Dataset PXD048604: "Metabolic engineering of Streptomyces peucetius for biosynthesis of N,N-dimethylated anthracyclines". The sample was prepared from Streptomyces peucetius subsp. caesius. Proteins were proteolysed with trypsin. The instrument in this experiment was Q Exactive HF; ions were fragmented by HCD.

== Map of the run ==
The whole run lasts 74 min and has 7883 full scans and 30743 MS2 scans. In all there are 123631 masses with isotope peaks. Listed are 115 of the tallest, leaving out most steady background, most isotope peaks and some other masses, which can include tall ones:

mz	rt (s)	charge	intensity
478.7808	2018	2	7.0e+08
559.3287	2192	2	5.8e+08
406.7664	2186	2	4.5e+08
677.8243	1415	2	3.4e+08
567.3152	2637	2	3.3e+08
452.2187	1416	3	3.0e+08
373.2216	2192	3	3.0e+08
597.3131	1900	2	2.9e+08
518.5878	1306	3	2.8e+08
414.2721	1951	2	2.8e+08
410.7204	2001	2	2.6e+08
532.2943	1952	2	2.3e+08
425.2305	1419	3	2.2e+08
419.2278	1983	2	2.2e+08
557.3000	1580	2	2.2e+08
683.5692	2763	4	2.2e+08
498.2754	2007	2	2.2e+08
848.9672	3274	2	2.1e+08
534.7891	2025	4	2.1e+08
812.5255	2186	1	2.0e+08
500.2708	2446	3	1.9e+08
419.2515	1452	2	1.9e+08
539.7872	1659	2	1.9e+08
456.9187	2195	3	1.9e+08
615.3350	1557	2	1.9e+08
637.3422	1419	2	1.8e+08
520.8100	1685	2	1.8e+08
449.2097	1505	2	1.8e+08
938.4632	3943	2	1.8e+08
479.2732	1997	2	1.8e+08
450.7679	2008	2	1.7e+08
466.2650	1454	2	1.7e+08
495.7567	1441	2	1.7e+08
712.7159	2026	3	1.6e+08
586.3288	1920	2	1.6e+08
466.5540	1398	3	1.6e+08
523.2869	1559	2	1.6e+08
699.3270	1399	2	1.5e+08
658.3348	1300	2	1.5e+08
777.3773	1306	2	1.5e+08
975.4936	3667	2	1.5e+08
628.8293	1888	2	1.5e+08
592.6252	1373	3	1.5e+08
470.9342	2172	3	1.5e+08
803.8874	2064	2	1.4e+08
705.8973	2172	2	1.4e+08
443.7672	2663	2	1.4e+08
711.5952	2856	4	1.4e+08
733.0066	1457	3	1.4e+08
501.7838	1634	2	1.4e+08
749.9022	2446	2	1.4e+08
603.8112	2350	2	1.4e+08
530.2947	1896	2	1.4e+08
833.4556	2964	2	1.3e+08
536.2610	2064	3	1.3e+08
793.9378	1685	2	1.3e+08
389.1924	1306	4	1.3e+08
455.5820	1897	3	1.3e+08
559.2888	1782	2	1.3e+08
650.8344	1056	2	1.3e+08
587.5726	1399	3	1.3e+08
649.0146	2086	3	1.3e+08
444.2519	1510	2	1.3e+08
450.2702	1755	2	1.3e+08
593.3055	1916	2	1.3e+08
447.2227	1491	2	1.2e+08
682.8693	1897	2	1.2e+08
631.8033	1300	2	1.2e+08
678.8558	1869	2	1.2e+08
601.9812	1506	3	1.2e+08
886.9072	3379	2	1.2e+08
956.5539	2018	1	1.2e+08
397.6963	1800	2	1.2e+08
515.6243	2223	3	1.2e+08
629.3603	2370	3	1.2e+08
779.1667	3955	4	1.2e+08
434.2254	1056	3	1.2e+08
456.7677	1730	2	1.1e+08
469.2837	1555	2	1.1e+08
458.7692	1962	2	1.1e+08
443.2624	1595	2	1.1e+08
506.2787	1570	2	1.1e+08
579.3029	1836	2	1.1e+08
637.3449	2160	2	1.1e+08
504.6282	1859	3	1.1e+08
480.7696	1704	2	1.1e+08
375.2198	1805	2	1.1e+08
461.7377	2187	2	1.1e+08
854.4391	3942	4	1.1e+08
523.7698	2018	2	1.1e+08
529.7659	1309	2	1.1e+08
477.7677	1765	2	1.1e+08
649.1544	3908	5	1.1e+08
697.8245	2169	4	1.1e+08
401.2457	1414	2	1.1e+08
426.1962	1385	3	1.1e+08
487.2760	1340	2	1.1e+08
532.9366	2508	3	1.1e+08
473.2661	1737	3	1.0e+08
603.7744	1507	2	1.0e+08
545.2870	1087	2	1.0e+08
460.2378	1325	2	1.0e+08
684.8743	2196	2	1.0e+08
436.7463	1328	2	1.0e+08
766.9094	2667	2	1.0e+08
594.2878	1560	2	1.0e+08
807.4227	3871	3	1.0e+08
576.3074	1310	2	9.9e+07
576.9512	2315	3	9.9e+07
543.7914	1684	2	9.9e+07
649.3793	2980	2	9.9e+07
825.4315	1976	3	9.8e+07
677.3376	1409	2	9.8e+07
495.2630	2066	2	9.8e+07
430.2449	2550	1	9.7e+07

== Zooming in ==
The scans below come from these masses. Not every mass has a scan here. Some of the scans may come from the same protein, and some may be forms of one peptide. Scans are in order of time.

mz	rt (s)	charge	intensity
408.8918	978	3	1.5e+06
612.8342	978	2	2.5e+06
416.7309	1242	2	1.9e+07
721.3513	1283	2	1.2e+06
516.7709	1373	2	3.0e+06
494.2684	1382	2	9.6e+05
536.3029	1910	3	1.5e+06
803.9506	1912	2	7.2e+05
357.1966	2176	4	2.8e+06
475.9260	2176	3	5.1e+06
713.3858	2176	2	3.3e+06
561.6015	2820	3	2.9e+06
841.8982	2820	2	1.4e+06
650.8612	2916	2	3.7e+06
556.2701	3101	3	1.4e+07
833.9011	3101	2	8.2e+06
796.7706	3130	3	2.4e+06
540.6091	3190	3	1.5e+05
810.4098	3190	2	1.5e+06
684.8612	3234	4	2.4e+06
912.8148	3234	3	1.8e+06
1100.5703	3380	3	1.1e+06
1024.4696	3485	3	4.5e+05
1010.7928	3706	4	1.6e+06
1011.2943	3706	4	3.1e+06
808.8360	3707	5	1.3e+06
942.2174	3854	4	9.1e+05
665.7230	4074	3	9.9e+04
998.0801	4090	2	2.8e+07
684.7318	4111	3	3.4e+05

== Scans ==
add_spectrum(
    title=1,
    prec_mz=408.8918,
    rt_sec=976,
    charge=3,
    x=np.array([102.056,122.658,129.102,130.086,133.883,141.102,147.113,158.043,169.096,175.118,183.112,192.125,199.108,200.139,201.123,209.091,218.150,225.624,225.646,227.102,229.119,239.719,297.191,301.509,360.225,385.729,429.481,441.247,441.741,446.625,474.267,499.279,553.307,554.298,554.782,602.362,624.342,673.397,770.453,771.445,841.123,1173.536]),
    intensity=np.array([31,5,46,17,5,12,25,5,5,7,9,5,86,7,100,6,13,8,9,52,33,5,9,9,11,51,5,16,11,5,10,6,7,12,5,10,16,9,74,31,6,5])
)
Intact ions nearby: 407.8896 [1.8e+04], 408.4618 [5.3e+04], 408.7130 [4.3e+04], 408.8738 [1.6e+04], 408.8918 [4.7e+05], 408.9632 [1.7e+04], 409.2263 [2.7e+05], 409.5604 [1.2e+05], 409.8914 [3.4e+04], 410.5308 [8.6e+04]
Likeliest peptide: VEPEPAKNAAAK, almost certain
Ion assignments:
m/z 147.11: y1
m/z 218.15: y2
m/z 360.23: y4
m/z 474.27: y5
m/z 602.36: y6
m/z 673.40: y7
m/z 770.45: y8
m/z 385.73: y8++
m/z 229.12: b2
m/z 129.10: y1-H2O
m/z 130.09: y1-NH3
m/z 200.14: y2-H2O
m/z 441.25: y9-H2O++
m/z 441.74: y9-NH3++
m/z 554.30: y11-H2O++
m/z 554.78: y11-NH3++
m/z 201.12: a2
m/z 141.10: PA-CO internal
m/z 169.10: PA internal
m/z 199.11: EP-CO internal
m/z 209.09: EP-H2O internal
m/z 227.10: EP internal
m/z 297.19: PAK internal
m/z 553.31: PAKNAA internal
m/z 102.06: immonium E

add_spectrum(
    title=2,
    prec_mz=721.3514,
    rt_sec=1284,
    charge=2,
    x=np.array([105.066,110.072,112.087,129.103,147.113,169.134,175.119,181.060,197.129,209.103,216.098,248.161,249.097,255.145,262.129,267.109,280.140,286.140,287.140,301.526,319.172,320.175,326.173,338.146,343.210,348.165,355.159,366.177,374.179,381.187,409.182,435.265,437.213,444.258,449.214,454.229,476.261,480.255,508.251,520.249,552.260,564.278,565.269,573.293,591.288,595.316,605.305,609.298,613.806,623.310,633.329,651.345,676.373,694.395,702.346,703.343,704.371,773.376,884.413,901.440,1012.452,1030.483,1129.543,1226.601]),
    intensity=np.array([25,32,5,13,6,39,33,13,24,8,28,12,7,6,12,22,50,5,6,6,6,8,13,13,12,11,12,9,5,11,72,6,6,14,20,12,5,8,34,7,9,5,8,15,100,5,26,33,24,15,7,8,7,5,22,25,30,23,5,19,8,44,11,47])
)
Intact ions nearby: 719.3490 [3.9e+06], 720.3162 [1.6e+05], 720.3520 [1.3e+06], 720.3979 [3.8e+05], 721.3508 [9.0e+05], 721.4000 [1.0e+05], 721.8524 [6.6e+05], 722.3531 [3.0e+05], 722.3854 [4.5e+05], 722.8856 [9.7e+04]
Likeliest peptide: SQPVEQAEETPAR, almost certain
Ion assignments:
m/z 175.12: y1
m/z 343.21: y3
m/z 444.26: y4
m/z 573.29: y5
m/z 702.35: y6
m/z 773.38: y7
m/z 901.44: y8
m/z 1030.48: y9
m/z 1129.54: y10
m/z 1226.60: y11
m/z 613.81: y11++
m/z 216.10: b2
m/z 884.41: y8-NH3
m/z 326.17: PVE internal
m/z 454.23: QPVE internal
m/z 112.09: immonium R-NH3

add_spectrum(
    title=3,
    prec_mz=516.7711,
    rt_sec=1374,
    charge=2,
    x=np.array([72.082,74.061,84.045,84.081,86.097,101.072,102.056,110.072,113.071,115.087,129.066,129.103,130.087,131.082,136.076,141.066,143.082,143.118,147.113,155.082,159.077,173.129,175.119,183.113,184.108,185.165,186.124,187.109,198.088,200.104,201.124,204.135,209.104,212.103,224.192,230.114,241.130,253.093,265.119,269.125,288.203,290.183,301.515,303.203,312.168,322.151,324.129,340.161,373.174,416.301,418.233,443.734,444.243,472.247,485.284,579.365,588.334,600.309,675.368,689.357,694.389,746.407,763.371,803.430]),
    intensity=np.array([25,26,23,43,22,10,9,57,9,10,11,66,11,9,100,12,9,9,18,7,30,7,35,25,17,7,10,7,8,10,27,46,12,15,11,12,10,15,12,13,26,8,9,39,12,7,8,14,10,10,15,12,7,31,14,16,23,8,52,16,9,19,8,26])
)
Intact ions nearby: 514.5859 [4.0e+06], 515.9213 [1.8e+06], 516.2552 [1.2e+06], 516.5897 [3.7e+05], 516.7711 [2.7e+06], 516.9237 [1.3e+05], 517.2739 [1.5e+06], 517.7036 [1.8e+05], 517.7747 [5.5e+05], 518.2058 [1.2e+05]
Likeliest peptide: AGTGASGIDVGK, almost certain
Ion assignments:
m/z 147.11: y1
m/z 204.14: y2
m/z 303.20: y3
m/z 418.23: y4
m/z 588.33: y6
m/z 675.37: y7
m/z 746.41: y8
m/z 803.43: y9
m/z 129.07: b2
m/z 230.11: b3
m/z 129.10: y1-H2O
m/z 130.09: y1-NH3
m/z 186.12: y2-H2O
m/z 187.11: y2-NH3
m/z 443.73: y10-H2O++
m/z 472.25: y11-H2O++
m/z 212.10: b3-H2O
m/z 269.13: b4-H2O
m/z 340.16: b5-H2O
m/z 101.07: a2
m/z 373.17: SGID internal
m/z 72.08: immonium V
m/z 74.06: immonium T
m/z 84.08: immonium K-NH3
m/z 86.10: immonium L/I

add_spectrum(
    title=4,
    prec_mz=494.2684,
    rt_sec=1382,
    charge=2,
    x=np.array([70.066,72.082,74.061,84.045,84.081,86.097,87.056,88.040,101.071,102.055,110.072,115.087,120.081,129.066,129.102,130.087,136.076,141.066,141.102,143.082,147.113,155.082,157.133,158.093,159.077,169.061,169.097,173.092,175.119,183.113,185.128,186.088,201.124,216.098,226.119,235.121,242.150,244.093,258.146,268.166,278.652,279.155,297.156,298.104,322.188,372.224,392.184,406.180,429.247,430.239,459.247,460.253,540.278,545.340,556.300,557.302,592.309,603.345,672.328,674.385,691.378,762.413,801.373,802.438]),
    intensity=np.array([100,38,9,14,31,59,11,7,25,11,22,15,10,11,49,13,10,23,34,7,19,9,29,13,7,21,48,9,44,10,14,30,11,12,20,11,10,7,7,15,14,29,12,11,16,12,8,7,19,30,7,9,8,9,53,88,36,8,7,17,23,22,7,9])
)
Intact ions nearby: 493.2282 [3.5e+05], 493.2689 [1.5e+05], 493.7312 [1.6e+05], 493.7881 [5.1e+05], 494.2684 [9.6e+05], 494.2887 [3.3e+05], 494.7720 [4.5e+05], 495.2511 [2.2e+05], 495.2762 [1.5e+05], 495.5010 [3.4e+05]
Likeliest peptide: GAPAVYGPQK, almost certain
Protein: Glycerate kinase (OGH68_31075, A0ABY6IID8)
Ion assignments:
m/z 147.11: y1
m/z 372.22: y3
m/z 429.25: y4
m/z 592.31: y5
m/z 691.38: y6
m/z 762.41: y7
m/z 430.24: y8++
m/z 129.07: b2
m/z 226.12: b3
m/z 297.16: b4
m/z 129.10: y1-H2O
m/z 130.09: y1-NH3
m/z 258.15: y2-NH3
m/z 101.07: a2
m/z 268.17: PAV internal
m/z 70.07: immonium P
m/z 72.08: immonium V
m/z 84.05: immonium Q-NH3
m/z 84.08: immonium K-NH3
m/z 136.08: immonium Y

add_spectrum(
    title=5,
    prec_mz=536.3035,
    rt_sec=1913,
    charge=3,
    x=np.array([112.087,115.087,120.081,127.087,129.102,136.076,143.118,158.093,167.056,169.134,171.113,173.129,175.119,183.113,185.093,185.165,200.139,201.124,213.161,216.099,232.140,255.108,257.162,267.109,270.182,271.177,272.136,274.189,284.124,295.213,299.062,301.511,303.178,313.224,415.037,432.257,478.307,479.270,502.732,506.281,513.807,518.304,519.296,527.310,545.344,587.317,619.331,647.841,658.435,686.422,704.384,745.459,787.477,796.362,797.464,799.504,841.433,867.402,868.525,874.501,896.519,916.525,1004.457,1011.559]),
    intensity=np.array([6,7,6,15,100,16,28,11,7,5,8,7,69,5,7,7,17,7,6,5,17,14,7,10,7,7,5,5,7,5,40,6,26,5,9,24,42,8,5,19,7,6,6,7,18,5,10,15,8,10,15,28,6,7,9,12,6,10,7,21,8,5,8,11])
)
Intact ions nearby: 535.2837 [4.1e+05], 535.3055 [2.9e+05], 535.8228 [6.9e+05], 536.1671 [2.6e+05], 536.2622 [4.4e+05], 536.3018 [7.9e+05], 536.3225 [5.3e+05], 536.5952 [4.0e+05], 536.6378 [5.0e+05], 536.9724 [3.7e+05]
Likeliest peptide: AKLGPEHESLIGTVR, almost certain
Protein: Response regulator transcription factor (OGH68_16910, A0ABY6IAX4)
Ion assignments:
m/z 175.12: y1
m/z 274.19: y2
m/z 432.26: y4
m/z 545.34: y5
m/z 745.46: y7
m/z 874.50: y8
m/z 1011.56: y9
m/z 506.28: y9++
m/z 619.33: y11++
m/z 647.84: y12++
m/z 704.38: y13++
m/z 200.14: b2
m/z 313.22: b3
m/z 158.09: y1-NH3
m/z 257.16: y2-NH3
m/z 183.11: b2-NH3
m/z 295.21: b3-H2O
m/z 284.12: GPE internal
m/z 112.09: immonium R-NH3

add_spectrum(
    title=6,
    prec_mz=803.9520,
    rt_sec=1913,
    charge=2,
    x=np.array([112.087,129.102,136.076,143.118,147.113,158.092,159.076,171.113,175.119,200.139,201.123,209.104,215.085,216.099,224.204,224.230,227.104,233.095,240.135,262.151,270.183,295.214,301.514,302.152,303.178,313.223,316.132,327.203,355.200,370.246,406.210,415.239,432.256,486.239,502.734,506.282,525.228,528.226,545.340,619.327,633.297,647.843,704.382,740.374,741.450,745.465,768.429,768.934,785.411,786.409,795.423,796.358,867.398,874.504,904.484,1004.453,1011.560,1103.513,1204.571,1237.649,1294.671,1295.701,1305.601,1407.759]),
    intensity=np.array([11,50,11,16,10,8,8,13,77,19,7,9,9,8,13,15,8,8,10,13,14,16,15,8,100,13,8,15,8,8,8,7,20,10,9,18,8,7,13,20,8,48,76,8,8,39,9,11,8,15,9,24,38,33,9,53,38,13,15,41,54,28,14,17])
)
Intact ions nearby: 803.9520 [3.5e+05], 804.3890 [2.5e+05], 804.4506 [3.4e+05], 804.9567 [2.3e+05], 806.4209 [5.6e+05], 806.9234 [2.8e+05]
The same neutral mass as scan 5, at another charge and at about the same time. Shared peaks include scan 5's y5, y7, y8, y9, y9++, y11++, y12++ and y13++.
Likeliest peptide: AKLGPEHESLIGTVR, almost certain
Protein: Response regulator transcription factor (OGH68_16910, A0ABY6IAX4)
Ion assignments:
m/z 175.12: y1
m/z 432.26: y4
m/z 545.34: y5
m/z 745.47: y7
m/z 874.50: y8
m/z 1011.56: y9
m/z 506.28: y9++
m/z 1237.65: y11
m/z 619.33: y11++
m/z 1294.67: y12
m/z 647.84: y12++
m/z 1407.76: y13
m/z 704.38: y13++
m/z 768.43: y14++
m/z 200.14: b2
m/z 313.22: b3
m/z 370.25: b4
m/z 158.09: y1-NH3
m/z 295.21: b3-H2O
m/z 143.12: LG-CO internal
m/z 159.08: GT internal
m/z 171.11: LG internal
m/z 201.12: SL internal
m/z 227.10: PE internal
m/z 112.09: immonium R-NH3
m/z 768.93: y14++ M+1

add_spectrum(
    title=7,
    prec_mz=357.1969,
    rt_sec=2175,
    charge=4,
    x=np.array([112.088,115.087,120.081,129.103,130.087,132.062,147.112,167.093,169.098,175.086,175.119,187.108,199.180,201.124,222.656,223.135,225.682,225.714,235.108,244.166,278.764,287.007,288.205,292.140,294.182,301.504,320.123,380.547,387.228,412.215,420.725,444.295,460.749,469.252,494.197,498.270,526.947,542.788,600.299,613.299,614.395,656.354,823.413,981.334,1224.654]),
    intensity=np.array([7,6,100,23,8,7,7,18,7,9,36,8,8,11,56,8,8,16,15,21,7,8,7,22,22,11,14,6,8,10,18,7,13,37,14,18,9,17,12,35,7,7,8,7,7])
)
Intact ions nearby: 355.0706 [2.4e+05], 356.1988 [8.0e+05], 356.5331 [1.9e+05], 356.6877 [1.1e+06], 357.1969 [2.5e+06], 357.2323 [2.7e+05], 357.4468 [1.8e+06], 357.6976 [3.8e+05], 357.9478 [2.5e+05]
Likeliest peptide: ILDFPH[Carbamidomethyl]SDLRR, about even; else ILDFPHSD[Carbamidomethyl]LRR, less likely
Ion assignments under the best match:
m/z 175.12: y1
m/z 222.66: y3++
m/z 420.73: y6++
m/z 469.25: y7++
m/z 542.79: y8++
m/z 600.30: y9++
m/z 823.41: y6-NH3
m/z 412.22: y6-NH3++
m/z 199.18: a2
m/z 292.14: PH[Carbamidomethyl] internal
m/z 494.20: PH[Carbamidomethyl]SD internal
m/z 112.09: immonium R-NH3
m/z 120.08: immonium F

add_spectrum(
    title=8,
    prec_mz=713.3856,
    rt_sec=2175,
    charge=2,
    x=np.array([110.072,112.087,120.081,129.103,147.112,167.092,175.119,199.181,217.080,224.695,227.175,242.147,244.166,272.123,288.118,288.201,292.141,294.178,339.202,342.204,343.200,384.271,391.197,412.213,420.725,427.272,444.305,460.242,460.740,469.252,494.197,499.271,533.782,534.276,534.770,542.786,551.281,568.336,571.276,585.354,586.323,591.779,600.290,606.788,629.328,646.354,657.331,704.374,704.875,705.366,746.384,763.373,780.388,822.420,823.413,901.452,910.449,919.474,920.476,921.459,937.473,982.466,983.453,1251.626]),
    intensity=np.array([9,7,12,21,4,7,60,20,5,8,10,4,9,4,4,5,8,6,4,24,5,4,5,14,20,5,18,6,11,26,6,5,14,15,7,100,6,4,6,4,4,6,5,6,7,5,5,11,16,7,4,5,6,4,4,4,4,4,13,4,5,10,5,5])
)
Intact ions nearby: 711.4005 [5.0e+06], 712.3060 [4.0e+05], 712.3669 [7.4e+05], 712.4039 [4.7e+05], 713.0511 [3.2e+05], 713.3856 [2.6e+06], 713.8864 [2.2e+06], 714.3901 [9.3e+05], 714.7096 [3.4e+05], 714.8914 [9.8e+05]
Likeliest peptide: ILDFPH[Carbamidomethyl]SDLRR, highly likely
Ion assignments:
m/z 175.12: y1
m/z 444.31: y3
m/z 646.35: y5
m/z 420.73: y6++
m/z 469.25: y7++
m/z 542.79: y8++
m/z 600.29: y9++
m/z 227.18: b2
m/z 342.20: b3
m/z 586.32: b5
m/z 982.47: b8
m/z 427.27: y3-NH3
m/z 629.33: y5-NH3
m/z 823.41: y6-NH3
m/z 412.21: y6-NH3++
m/z 919.47: y7-H2O
m/z 920.48: y7-NH3
m/z 460.24: y7-H2O++
m/z 460.74: y7-NH3++
m/z 533.78: y8-H2O++
m/z 534.28: y8-NH3++
m/z 591.78: y9-NH3++
m/z 199.18: a2
m/z 704.37: parent-H2O++
m/z 704.88: parent-NH3++
m/z 292.14: PH[Carbamidomethyl] internal
m/z 494.20: PH[Carbamidomethyl]SD internal
m/z 110.07: immonium H
m/z 112.09: immonium R-NH3
m/z 120.08: immonium F

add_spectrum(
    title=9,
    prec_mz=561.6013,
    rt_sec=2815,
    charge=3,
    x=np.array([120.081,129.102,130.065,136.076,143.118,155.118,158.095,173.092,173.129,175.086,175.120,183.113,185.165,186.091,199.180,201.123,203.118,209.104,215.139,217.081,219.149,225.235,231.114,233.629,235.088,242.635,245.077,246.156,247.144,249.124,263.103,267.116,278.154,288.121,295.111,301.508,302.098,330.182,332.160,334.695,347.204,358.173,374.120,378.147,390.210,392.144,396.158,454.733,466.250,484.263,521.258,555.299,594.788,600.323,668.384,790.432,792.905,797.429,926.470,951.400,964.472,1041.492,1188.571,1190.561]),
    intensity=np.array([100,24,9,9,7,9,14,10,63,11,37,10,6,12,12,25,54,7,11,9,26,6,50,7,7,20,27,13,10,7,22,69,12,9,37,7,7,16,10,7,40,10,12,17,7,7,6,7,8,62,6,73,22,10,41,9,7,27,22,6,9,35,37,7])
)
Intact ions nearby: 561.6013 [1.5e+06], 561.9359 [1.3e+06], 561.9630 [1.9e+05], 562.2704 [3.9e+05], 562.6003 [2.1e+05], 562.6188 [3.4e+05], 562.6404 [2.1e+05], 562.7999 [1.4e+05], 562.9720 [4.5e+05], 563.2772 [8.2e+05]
Likeliest peptide: M[Oxidation]FTVFDEELAHTAR, almost certain
Ion assignments:
m/z 175.12: y1
m/z 246.16: y2
m/z 347.20: y3
m/z 484.26: y4
m/z 242.64: y4++
m/z 555.30: y5
m/z 278.15: y5++
m/z 668.38: y6
m/z 334.70: y6++
m/z 797.43: y7
m/z 926.47: y8
m/z 1041.49: y9
m/z 1188.57: y10
m/z 594.79: y10++
m/z 295.11: b2
m/z 396.16: b3
m/z 158.10: y1-NH3
m/z 466.25: y4-H2O
m/z 233.63: y4-H2O++
m/z 390.21: y7-H2O++
m/z 454.73: y8-H2O++
m/z 231.11: b2-CH4SO
m/z 332.16: b3-CH4SO
m/z 378.15: b3-H2O
m/z 267.12: a2
m/z 173.09: TA internal
m/z 173.13: TV-CO internal
m/z 183.11: TV-H2O internal
m/z 201.12: TV internal
m/z 209.10: AH internal
m/z 217.08: DE-CO internal
m/z 219.15: VF-CO internal
m/z 245.08: DE internal
m/z 247.14: VF internal
m/z 249.12: FT internal
m/z 263.10: FD internal
m/z 374.12: DEE internal
m/z 392.14: FDE internal
m/z 120.08: immonium F

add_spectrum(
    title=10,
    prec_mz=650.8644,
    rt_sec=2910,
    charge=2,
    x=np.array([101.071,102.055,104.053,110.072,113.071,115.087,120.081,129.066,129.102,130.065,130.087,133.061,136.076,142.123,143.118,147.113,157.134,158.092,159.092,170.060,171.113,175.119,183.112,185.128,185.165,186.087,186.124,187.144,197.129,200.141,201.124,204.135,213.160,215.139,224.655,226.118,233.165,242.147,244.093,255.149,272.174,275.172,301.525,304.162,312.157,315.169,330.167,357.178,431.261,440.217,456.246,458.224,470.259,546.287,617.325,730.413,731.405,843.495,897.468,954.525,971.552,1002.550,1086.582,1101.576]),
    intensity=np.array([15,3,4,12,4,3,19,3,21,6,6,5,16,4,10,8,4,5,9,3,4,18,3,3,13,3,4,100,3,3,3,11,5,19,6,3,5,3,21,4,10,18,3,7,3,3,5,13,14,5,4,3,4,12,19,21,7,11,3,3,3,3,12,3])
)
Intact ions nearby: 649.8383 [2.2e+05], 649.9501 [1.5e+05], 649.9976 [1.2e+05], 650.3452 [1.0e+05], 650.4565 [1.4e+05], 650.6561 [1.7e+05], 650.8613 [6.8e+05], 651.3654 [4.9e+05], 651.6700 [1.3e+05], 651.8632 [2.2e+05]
Likeliest peptide: TIDQLLADGVAGK, highly likely
Ion assignments:
m/z 147.11: y1
m/z 204.14: y2
m/z 275.17: y3
m/z 431.26: y5
m/z 546.29: y6
m/z 617.33: y7
m/z 730.41: y8
m/z 843.50: y9
m/z 971.55: y10
m/z 1086.58: y11
m/z 215.14: b2
m/z 330.17: b3
m/z 458.22: b4
m/z 129.10: y1-H2O
m/z 130.09: y1-NH3
m/z 186.12: y2-H2O
m/z 954.53: y10-NH3
m/z 197.13: b2-H2O
m/z 312.16: b3-H2O
m/z 440.22: b4-H2O
m/z 187.14: a2
m/z 129.07: AG internal
m/z 143.12: VA-CO internal
m/z 157.13: LA-CO internal
m/z 171.11: VA internal
m/z 185.13: LA internal
m/z 244.09: DQ internal
m/z 357.18: IDQ internal
m/z 470.26: IDQL internal
m/z 101.07: immonium Q

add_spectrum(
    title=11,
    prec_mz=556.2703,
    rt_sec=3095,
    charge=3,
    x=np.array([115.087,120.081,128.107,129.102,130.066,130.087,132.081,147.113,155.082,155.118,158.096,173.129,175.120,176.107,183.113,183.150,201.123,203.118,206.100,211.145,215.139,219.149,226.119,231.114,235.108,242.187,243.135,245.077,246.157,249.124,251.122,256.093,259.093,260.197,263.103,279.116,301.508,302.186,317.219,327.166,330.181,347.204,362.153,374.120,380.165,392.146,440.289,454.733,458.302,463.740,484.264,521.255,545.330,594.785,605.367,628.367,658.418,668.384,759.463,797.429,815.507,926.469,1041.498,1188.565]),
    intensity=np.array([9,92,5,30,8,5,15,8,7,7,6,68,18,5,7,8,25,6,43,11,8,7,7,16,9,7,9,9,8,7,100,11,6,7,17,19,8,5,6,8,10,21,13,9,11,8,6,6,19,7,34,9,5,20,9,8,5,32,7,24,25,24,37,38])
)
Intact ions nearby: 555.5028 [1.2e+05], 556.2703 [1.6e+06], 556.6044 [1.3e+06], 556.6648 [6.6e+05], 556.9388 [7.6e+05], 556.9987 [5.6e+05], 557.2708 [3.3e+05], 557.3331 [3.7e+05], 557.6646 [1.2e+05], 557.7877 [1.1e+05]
Relative to scan 9, the neutral mass is about 15.99 Da lighter. Recurring here: that scan's y3, y4, y6, y7, y8, y9, y10 and y10++. Shifted by that mass: that scan's b2 to 279.12, b3 to 380.17.
Likeliest peptide: MFTVFDEELAHTAR, almost certain
Ion assignments:
m/z 175.12: y1
m/z 246.16: y2
m/z 347.20: y3
m/z 484.26: y4
m/z 668.38: y6
m/z 797.43: y7
m/z 926.47: y8
m/z 463.74: y8++
m/z 1041.50: y9
m/z 521.26: y9++
m/z 1188.57: y10
m/z 594.79: y10++
m/z 279.12: b2
m/z 380.17: b3
m/z 330.18: y3-NH3
m/z 454.73: y8-H2O++
m/z 362.15: b3-H2O
m/z 251.12: a2
m/z 173.13: TV-CO internal
m/z 183.11: TV-H2O internal
m/z 201.12: TV internal
m/z 215.14: EL-CO internal
m/z 231.11: FT-H2O internal
m/z 235.11: FD-CO internal
m/z 243.14: EL internal
m/z 245.08: DE internal
m/z 249.12: FT internal
m/z 259.09: EE internal
m/z 263.10: FD internal
m/z 374.12: DEE internal
m/z 392.15: FDE internal
m/z 120.08: immonium F

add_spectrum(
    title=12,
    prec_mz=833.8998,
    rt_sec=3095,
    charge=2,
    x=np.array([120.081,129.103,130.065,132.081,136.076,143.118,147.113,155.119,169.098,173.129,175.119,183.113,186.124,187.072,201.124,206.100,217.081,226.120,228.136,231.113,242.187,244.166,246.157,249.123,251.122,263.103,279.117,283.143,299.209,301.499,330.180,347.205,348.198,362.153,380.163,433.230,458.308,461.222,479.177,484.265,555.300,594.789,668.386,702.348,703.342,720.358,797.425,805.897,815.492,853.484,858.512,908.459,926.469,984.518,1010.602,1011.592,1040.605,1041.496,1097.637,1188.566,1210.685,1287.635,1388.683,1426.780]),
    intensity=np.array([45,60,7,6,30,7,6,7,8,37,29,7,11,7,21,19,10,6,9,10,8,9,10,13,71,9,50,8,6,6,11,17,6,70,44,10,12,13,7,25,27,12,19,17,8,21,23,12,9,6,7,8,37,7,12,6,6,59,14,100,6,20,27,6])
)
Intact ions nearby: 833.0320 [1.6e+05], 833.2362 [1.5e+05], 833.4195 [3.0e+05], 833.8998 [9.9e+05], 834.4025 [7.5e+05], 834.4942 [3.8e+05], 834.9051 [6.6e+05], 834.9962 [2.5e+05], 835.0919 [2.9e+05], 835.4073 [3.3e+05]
Same neutral mass as scan 11, in a different charge state and at about the same time. The peaks in common include scan 11's y3, y4, y6, y7, y8, y9, y10 and y10++.
Likeliest peptide: MFTVFDEELAHTAR, almost certain
Ion assignments:
m/z 175.12: y1
m/z 246.16: y2
m/z 347.21: y3
m/z 484.27: y4
m/z 555.30: y5
m/z 668.39: y6
m/z 797.43: y7
m/z 926.47: y8
m/z 1041.50: y9
m/z 1188.57: y10
m/z 594.79: y10++
m/z 1287.64: y11
m/z 1388.68: y12
m/z 279.12: b2
m/z 380.16: b3
m/z 330.18: y3-NH3
m/z 908.46: y8-H2O
m/z 362.15: b3-H2O
m/z 461.22: b4-H2O
m/z 251.12: a2
m/z 173.13: TV-CO internal
m/z 183.11: TV-H2O internal
m/z 201.12: TV internal
m/z 231.11: FT-H2O internal
m/z 249.12: FT internal
m/z 263.10: FD internal
m/z 120.08: immonium F

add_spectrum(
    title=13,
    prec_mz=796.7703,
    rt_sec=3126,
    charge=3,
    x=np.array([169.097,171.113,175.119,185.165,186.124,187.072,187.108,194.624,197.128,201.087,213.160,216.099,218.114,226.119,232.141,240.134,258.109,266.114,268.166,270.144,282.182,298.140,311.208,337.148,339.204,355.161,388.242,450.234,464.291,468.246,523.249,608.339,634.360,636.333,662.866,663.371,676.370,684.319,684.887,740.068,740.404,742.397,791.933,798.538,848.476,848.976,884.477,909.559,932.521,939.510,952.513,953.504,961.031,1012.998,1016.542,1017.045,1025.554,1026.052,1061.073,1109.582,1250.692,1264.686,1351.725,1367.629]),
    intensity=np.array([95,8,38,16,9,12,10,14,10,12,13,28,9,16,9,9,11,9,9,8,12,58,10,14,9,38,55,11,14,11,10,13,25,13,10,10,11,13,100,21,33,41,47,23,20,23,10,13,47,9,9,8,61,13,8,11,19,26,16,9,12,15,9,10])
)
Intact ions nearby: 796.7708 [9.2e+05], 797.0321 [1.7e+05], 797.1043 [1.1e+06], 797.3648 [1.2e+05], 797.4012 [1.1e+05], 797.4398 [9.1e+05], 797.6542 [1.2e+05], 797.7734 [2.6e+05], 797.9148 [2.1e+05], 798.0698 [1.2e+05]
Likeliest peptide: VAPAEGPALVDTPGADVILVDGRR, almost certain
Protein: Response regulator transcription factor (OGH68_16910, A0ABY6IAX4)
Ion assignments:
m/z 175.12: y1
m/z 388.24: y3
m/z 194.62: y3++
m/z 464.29: y8++
m/z 634.36: y12++
m/z 684.89: y13++
m/z 742.40: y14++
m/z 791.93: y15++
m/z 848.48: y16++
m/z 932.52: y18++
m/z 961.03: y19++
m/z 1025.55: y20++
m/z 1061.07: y21++
m/z 740.07: y22+++
m/z 171.11: b2
m/z 268.17: b3
m/z 339.20: b4
m/z 468.25: b5
m/z 909.56: y8-H2O
m/z 1250.69: y12-NH3
m/z 1351.73: y13-NH3
m/z 676.37: y13-NH3++
m/z 952.51: y19-NH3++
m/z 1016.54: y20-H2O++
m/z 1017.05: y20-NH3++
m/z 450.23: b5-H2O
m/z 311.21: a4
m/z 169.10: AP internal
m/z 185.17: LV-CO internal
m/z 187.07: EG internal
m/z 201.09: AE internal
m/z 213.16: LV internal
m/z 226.12: GPA internal
m/z 240.13: APA internal
m/z 258.11: AEG internal
m/z 282.18: PAL internal
m/z 298.14: PAE internal
m/z 355.16: PAEG internal
m/z 523.25: PAEGPA internal
m/z 740.40: y22+++ M+1
m/z 848.98: y16++ M+1
m/z 1026.05: y20++ M+1

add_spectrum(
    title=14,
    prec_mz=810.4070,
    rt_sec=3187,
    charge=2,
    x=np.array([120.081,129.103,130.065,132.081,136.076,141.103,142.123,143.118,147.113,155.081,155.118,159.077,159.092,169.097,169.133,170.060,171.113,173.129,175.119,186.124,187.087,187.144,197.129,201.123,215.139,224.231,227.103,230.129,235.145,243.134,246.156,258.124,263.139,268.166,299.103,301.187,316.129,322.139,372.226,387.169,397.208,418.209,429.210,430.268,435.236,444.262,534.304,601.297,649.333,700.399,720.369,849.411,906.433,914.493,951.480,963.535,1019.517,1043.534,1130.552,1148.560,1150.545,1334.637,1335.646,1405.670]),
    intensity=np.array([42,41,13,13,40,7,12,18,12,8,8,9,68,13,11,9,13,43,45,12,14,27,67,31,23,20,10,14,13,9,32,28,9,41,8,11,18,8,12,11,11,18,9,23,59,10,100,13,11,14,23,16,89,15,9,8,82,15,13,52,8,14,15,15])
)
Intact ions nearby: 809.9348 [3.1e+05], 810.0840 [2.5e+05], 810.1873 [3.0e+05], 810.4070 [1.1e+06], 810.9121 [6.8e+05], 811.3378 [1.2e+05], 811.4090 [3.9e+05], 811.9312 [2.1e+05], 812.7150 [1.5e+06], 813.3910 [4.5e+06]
Likeliest peptide: LTAWELGEADVPYR, almost certain
Ion assignments:
m/z 175.12: y1
m/z 435.24: y3
m/z 534.30: y4
m/z 649.33: y5
m/z 720.37: y6
m/z 849.41: y7
m/z 906.43: y8
m/z 1019.52: y9
m/z 1148.56: y10
m/z 1334.64: y11
m/z 1405.67: y12
m/z 215.14: b2
m/z 601.30: b5
m/z 418.21: y3-NH3
m/z 1130.55: y10-H2O
m/z 197.13: b2-H2O
m/z 268.17: b3-H2O
m/z 187.14: a2
m/z 143.12: LG-CO internal
m/z 171.11: LG internal
m/z 230.13: AW-CO internal
m/z 243.13: EL internal
m/z 258.12: AW internal
m/z 316.13: WE internal
m/z 387.17: AWE internal
m/z 136.08: immonium Y
m/z 159.09: immonium W
m/z 1335.65: y11 M+1
Looks chimeric with: TVFDLEDVTVQAGPK [z=2] - y1 147.11, b2 201.12, y3 301.19, y4 372.23, y7 700.40, y9 914.49, y10 1043.53

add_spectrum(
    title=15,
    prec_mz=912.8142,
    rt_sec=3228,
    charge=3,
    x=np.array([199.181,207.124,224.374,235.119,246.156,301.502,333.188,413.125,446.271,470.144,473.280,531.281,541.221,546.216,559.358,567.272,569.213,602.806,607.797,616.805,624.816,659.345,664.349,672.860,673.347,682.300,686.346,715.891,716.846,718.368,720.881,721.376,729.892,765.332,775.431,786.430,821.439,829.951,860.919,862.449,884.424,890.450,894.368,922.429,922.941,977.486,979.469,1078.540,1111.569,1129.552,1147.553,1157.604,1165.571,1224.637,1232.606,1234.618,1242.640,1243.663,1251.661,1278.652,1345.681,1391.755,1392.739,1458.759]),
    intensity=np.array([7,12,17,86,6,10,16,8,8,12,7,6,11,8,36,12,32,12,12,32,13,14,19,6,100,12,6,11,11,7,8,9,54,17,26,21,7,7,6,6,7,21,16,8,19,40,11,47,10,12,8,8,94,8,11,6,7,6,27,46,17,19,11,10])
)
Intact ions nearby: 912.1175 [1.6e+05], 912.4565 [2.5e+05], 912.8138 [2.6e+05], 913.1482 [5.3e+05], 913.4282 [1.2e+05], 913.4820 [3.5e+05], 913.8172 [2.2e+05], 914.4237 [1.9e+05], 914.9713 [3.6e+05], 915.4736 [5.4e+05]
Likeliest peptide: PHSSEGRPTPSVLLLSTSDTDLLSAR, almost certain
Ion assignments:
m/z 246.16: y2
m/z 333.19: y3
m/z 446.27: y4
m/z 559.36: y5
m/z 775.43: y7
m/z 890.45: y8
m/z 977.49: y9
m/z 1078.54: y10
m/z 1165.57: y11
m/z 1278.65: y12
m/z 1391.76: y13
m/z 1251.66: y24++
m/z 235.12: b2
m/z 567.27: b11++
m/z 1232.61: b12
m/z 616.81: b12++
m/z 1345.68: b13
m/z 673.35: b13++
m/z 1458.76: b14
m/z 729.89: b14++
m/z 786.43: b15++
m/z 829.95: b16++
m/z 1147.55: y11-H2O
m/z 1242.64: y24-H2O++
m/z 607.80: b12-H2O++
m/z 664.35: b13-H2O++
m/z 720.88: b14-H2O++
m/z 721.38: b14-NH3++
m/z 821.44: b16-NH3++
m/z 207.12: a2

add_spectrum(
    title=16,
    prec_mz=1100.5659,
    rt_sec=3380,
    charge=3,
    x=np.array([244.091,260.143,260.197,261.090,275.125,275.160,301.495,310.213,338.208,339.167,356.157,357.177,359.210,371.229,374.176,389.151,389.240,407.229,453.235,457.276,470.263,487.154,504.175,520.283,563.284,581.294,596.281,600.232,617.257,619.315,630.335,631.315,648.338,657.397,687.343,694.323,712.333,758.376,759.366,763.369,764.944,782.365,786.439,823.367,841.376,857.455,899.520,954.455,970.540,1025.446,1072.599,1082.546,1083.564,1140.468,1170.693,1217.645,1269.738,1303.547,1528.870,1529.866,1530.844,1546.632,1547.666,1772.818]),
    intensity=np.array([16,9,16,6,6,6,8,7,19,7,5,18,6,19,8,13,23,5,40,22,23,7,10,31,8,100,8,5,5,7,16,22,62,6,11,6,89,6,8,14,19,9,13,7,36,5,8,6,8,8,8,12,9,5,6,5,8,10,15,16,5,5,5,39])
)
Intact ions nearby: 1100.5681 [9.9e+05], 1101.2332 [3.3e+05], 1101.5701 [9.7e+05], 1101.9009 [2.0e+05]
Likeliest peptide: no reliable match

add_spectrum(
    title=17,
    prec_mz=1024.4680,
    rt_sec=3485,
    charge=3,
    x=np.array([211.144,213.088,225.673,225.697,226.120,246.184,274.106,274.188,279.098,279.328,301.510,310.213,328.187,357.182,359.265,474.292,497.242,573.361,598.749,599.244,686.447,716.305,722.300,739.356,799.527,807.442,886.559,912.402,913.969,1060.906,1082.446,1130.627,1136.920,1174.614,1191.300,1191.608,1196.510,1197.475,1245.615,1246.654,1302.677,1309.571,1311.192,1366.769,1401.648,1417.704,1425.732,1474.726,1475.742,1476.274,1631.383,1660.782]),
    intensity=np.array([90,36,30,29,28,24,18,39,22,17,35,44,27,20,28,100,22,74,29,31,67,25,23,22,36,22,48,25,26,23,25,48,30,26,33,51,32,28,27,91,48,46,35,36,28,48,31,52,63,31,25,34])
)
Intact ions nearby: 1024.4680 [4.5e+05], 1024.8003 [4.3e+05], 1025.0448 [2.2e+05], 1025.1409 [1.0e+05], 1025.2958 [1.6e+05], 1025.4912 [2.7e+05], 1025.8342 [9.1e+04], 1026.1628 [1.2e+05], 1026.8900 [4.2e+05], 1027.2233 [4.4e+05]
Likeliest peptide: SPDGSVEHTGDN[Deamidated]LTGEGDGDDESLLVDLVK, more likely than not; else SPDGSVEHTGDNLTGEGDGDDESLLVDLVK isolated at M+1, less likely
Ion assignments under the best match:
m/z 246.18: y2
m/z 359.27: y3
m/z 474.29: y4
m/z 573.36: y5
m/z 686.45: y6
m/z 799.53: y7
m/z 886.56: y8
m/z 1130.63: y10
m/z 1302.68: y12
m/z 1417.70: y13
m/z 1474.73: y14
m/z 1660.78: y16
m/z 1082.45: b11
m/z 1197.48: b12
m/z 599.24: b12++
m/z 1136.92: b23++
m/z 328.19: LVD internal

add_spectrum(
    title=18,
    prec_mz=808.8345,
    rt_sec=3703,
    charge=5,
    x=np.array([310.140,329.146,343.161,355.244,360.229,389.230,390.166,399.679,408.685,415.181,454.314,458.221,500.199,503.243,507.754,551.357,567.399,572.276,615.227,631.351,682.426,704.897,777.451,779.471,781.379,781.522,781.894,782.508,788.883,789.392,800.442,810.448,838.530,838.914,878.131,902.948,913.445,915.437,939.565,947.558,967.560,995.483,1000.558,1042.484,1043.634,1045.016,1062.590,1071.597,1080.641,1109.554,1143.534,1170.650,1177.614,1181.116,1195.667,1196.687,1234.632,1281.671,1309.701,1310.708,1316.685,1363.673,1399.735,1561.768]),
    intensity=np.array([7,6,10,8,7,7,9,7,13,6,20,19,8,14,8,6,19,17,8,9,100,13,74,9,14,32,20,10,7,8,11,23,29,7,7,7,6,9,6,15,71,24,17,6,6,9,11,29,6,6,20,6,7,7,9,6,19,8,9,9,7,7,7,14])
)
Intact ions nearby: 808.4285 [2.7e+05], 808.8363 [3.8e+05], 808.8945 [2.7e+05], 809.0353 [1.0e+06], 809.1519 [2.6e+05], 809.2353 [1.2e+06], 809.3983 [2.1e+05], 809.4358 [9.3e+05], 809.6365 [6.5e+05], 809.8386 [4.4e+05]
Likeliest peptide: RVVVLDVGELDNVASLGVRPVGYAPTEGDDGIPEYLKK, almost certain
Ion assignments:
m/z 551.36: y4
m/z 777.45: y6
m/z 389.23: y6++
m/z 947.56: y8
m/z 1062.59: y9
m/z 1177.61: y10
m/z 1234.63: y11
m/z 1363.67: y12
m/z 1561.77: y14
m/z 1181.12: y22++
m/z 1316.69: y25++
m/z 878.13: y25+++
m/z 355.24: b3
m/z 454.31: b4
m/z 567.40: b5
m/z 682.43: b6
m/z 967.56: b9
m/z 1080.64: b10
m/z 1195.67: b11
m/z 1309.70: b12
m/z 704.90: b13++
m/z 939.57: a9
m/z 329.15: DNV internal
m/z 343.16: LDN internal
m/z 390.17: PEY internal
m/z 415.18: GELD internal
m/z 500.20: PTEGD internal
m/z 615.23: PTEGDD internal
m/z 631.35: PEYLK internal
m/z 1310.71: b12 M+1
Looks chimeric with: VIFLTEMGFTTTQK [z=2] - b3 360.23, y8 913.45, y9 1042.48, y10 1143.53

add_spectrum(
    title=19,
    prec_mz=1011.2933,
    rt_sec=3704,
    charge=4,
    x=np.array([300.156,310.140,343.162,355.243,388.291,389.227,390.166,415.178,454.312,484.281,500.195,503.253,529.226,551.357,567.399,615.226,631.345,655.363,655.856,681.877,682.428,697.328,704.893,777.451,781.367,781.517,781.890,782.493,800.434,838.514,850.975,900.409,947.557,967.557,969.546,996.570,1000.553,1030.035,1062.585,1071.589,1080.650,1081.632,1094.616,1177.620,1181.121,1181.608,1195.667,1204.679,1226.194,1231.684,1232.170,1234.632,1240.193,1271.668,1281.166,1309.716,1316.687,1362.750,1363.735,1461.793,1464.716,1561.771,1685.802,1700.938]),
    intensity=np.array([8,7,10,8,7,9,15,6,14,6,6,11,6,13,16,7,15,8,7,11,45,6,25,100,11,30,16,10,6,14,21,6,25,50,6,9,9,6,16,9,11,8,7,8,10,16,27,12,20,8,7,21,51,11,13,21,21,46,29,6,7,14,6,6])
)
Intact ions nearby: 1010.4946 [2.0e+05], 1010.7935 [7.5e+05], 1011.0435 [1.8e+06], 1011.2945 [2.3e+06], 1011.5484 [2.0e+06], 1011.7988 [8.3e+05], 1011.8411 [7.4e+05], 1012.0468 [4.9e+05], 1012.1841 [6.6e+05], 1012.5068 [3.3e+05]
Likeliest peptide: RVVVLDVGELDNVASLGVRPVGYAPTEGDDGIPEYLKK isolated at M+2, almost certain
Ion assignments:
m/z 388.29: y3
m/z 551.36: y4
m/z 777.45: y6
m/z 389.23: y6++
m/z 947.56: y8
m/z 1062.59: y9
m/z 1177.62: y10
m/z 1234.63: y11
m/z 1464.72: y13
m/z 1561.77: y14
m/z 1181.12: y22++
m/z 1281.17: y24++
m/z 1316.69: y25++
m/z 355.24: b3
m/z 454.31: b4
m/z 567.40: b5
m/z 682.43: b6
m/z 838.51: b8
m/z 967.56: b9
m/z 484.28: b9++
m/z 1080.65: b10
m/z 1195.67: b11
m/z 1309.72: b12
m/z 655.36: b12++
m/z 704.89: b13++
m/z 996.57: b19++
m/z 1094.62: b21++
m/z 1204.68: b23++
m/z 1240.19: b24++
m/z 1461.79: b14-H2O
m/z 1231.68: b24-NH3++
m/z 300.16: GEL internal
m/z 343.16: LDN internal
m/z 390.17: PEY internal
m/z 500.20: PTEGD internal
m/z 503.25: IPEY internal
m/z 615.23: PTEGDD internal
m/z 631.35: PEYLK internal

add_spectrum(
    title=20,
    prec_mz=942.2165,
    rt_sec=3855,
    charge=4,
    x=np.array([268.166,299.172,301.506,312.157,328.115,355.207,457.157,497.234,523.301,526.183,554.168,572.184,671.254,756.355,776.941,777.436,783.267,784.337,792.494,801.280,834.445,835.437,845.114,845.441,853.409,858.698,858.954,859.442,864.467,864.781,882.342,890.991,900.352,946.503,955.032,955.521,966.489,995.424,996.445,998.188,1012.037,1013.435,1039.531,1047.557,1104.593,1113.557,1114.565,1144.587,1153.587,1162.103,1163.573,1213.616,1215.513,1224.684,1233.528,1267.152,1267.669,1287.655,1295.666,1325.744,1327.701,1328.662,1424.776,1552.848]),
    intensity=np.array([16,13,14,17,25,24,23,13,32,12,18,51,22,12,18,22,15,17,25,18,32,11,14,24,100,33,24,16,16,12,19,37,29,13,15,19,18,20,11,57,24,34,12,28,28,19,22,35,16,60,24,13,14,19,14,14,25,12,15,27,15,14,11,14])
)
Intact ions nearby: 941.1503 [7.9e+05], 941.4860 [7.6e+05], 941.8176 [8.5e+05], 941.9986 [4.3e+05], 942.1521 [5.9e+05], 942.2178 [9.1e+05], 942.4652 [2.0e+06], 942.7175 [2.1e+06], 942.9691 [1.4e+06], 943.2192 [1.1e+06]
Likeliest peptide: not identified

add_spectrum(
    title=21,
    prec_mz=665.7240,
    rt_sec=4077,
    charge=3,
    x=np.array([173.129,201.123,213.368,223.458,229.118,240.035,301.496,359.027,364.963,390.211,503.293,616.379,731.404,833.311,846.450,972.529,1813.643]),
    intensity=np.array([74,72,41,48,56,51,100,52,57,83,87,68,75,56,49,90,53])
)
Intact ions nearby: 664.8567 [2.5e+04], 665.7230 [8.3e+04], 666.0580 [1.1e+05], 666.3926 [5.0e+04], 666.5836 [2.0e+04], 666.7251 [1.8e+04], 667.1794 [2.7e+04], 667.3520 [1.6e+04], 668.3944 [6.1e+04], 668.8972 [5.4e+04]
Likeliest peptide: TVDLIAPVTIGALDLIASGR, highly likely
Ion assignments:
m/z 390.21: y4
m/z 503.29: y5
m/z 616.38: y6
m/z 731.40: y7
m/z 201.12: b2
m/z 173.13: a2
m/z 229.12: DL internal

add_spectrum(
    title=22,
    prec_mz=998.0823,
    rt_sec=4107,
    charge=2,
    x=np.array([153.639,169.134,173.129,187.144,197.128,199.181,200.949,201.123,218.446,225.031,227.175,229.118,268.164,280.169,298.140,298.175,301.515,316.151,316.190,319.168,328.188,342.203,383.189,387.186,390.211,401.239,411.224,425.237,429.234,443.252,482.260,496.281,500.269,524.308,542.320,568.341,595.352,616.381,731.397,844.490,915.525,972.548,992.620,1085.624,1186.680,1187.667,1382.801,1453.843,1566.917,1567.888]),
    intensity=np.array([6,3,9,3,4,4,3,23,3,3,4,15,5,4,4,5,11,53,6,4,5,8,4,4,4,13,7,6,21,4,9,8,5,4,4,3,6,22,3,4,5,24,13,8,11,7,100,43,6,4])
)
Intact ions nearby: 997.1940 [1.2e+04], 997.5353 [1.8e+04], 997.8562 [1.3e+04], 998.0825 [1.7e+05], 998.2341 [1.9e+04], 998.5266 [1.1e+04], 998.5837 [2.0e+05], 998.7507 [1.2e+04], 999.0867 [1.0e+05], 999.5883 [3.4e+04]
Same neutral mass as scan 21, at another charge. Recurring here: that scan's b2, y4, y6 and y7.
Likeliest peptide: TVDLIAPVTIGALDLIASGR, almost certain
Ion assignments:
m/z 319.17: y3
m/z 390.21: y4
m/z 616.38: y6
m/z 731.40: y7
m/z 844.49: y8
m/z 915.53: y9
m/z 972.55: y10
m/z 1085.62: y11
m/z 1186.68: y12
m/z 1382.80: y14
m/z 1453.84: y15
m/z 1566.92: y16
m/z 201.12: b2
m/z 316.15: b3
m/z 429.23: b4
m/z 542.32: b5
m/z 298.14: b3-H2O
m/z 411.22: b4-H2O
m/z 524.31: b5-H2O
m/z 595.35: b6-H2O
m/z 173.13: a2
m/z 401.24: a4
m/z 169.13: PV-CO internal
m/z 197.13: PV internal
m/z 199.18: LI-CO internal
m/z 227.18: LI internal
m/z 229.12: DL internal
m/z 268.16: APV internal
m/z 298.18: PVT internal
m/z 328.19: VDL internal
m/z 342.20: DLI internal

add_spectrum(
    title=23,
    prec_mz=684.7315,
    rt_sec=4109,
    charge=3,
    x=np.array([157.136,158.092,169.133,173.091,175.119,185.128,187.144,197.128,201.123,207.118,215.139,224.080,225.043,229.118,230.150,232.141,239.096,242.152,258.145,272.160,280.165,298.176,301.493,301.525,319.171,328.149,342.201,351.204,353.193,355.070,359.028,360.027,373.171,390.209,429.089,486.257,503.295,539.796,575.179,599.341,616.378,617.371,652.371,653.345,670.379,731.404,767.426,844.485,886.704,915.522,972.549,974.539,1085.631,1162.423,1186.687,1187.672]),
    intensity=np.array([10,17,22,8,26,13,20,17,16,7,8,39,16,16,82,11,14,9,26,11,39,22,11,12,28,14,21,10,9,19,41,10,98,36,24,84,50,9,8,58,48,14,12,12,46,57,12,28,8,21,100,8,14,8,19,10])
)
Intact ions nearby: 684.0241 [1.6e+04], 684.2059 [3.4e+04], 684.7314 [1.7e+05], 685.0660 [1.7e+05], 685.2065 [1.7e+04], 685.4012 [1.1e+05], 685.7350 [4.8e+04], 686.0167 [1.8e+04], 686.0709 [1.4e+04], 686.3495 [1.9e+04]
Relative to scan 21, the neutral mass is about 57.02 Da heavier. Shared peaks include that scan's y4, y5, y6 and y7. Shifted by that mass: that scan's b2 to 258.15.
Likeliest peptide: [Carbamidomethyl]-TVDLIAPVTIGALDLIASGR, more likely than not
Ion assignments:
m/z 175.12: y1
m/z 232.14: y2
m/z 319.17: y3
m/z 390.21: y4
m/z 503.30: y5
m/z 616.38: y6
m/z 731.40: y7
m/z 844.49: y8
m/z 915.52: y9
m/z 972.55: y10
m/z 1085.63: y11
m/z 1186.69: y12
m/z 258.15: b2
m/z 373.17: b3
m/z 486.26: b4
m/z 599.34: b5
m/z 670.38: b6
m/z 767.43: b7
m/z 158.09: y1-NH3
m/z 652.37: b6-H2O
m/z 230.15: a2
m/z 169.13: PV-CO internal
m/z 185.13: IA internal
m/z 187.14: TI-CO internal
m/z 197.13: PV internal
m/z 201.12: VT internal
m/z 215.14: TI internal
m/z 229.12: DL internal
m/z 242.15: IGA internal
m/z 272.16: TIG internal
m/z 280.17: PVT-H2O internal
m/z 298.18: PVT internal
m/z 342.20: DLI internal

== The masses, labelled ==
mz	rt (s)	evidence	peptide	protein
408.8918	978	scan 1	VEPEPAKNAAAK	-
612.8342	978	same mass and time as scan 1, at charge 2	VEPEPAKNAAAK	-
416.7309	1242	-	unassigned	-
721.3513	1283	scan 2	SQPVEQAEETPAR	-
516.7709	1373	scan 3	AGTGASGIDVGK	-
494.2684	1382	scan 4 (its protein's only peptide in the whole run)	GAPAVYGPQK	Glycerate kinase (A0ABY6IID8) (rests on one peptide)
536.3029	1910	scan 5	AKLGPEHESLIGTVR	Response regulator transcription factor (A0ABY6IAX4)
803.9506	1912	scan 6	AKLGPEHESLIGTVR	Response regulator transcription factor (A0ABY6IAX4)
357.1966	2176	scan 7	ILDFPH[Carbamidomethyl]SDLRR (uncertain)	-
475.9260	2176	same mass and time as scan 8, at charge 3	ILDFPH[Carbamidomethyl]SDLRR	-
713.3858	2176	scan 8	ILDFPH[Carbamidomethyl]SDLRR	-
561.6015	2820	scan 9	M[Oxidation]FTVFDEELAHTAR	-
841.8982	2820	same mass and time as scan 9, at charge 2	M[Oxidation]FTVFDEELAHTAR	-
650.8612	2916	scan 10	TIDQLLADGVAGK	-
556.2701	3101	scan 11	MFTVFDEELAHTAR	-
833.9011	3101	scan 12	MFTVFDEELAHTAR	-
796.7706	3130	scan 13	VAPAEGPALVDTPGADVILVDGRR	Response regulator transcription factor (A0ABY6IAX4)
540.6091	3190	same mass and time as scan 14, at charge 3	LTAWELGEADVPYR	-
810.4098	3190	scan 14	LTAWELGEADVPYR	-
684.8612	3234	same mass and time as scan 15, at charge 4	PHSSEGRPTPSVLLLSTSDTDLLSAR	-
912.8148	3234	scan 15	PHSSEGRPTPSVLLLSTSDTDLLSAR	-
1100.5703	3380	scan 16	unassigned	-
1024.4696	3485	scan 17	SPDGSVEHTGDN[Deamidated]LTGEGDGDDESLLVDLVK (uncertain)	-
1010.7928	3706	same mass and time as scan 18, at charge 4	RVVVLDVGELDNVASLGVRPVGYAPTEGDDGIPEYLKK	-
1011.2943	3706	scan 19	RVVVLDVGELDNVASLGVRPVGYAPTEGDDGIPEYLKK isolated at M+2	-
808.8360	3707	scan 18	RVVVLDVGELDNVASLGVRPVGYAPTEGDDGIPEYLKK	-
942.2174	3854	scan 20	unassigned	-
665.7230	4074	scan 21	TVDLIAPVTIGALDLIASGR	-
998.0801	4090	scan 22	TVDLIAPVTIGALDLIASGR	-
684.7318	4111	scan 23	[Carbamidomethyl]-TVDLIAPVTIGALDLIASGR (uncertain)	-

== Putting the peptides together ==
- Scans 5, 6 and 13: 2 peptides of Response regulator transcription factor (OGH68_16910, A0ABY6IAX4). These scans cover residues 30-53 and 199-213 of its 259 residues.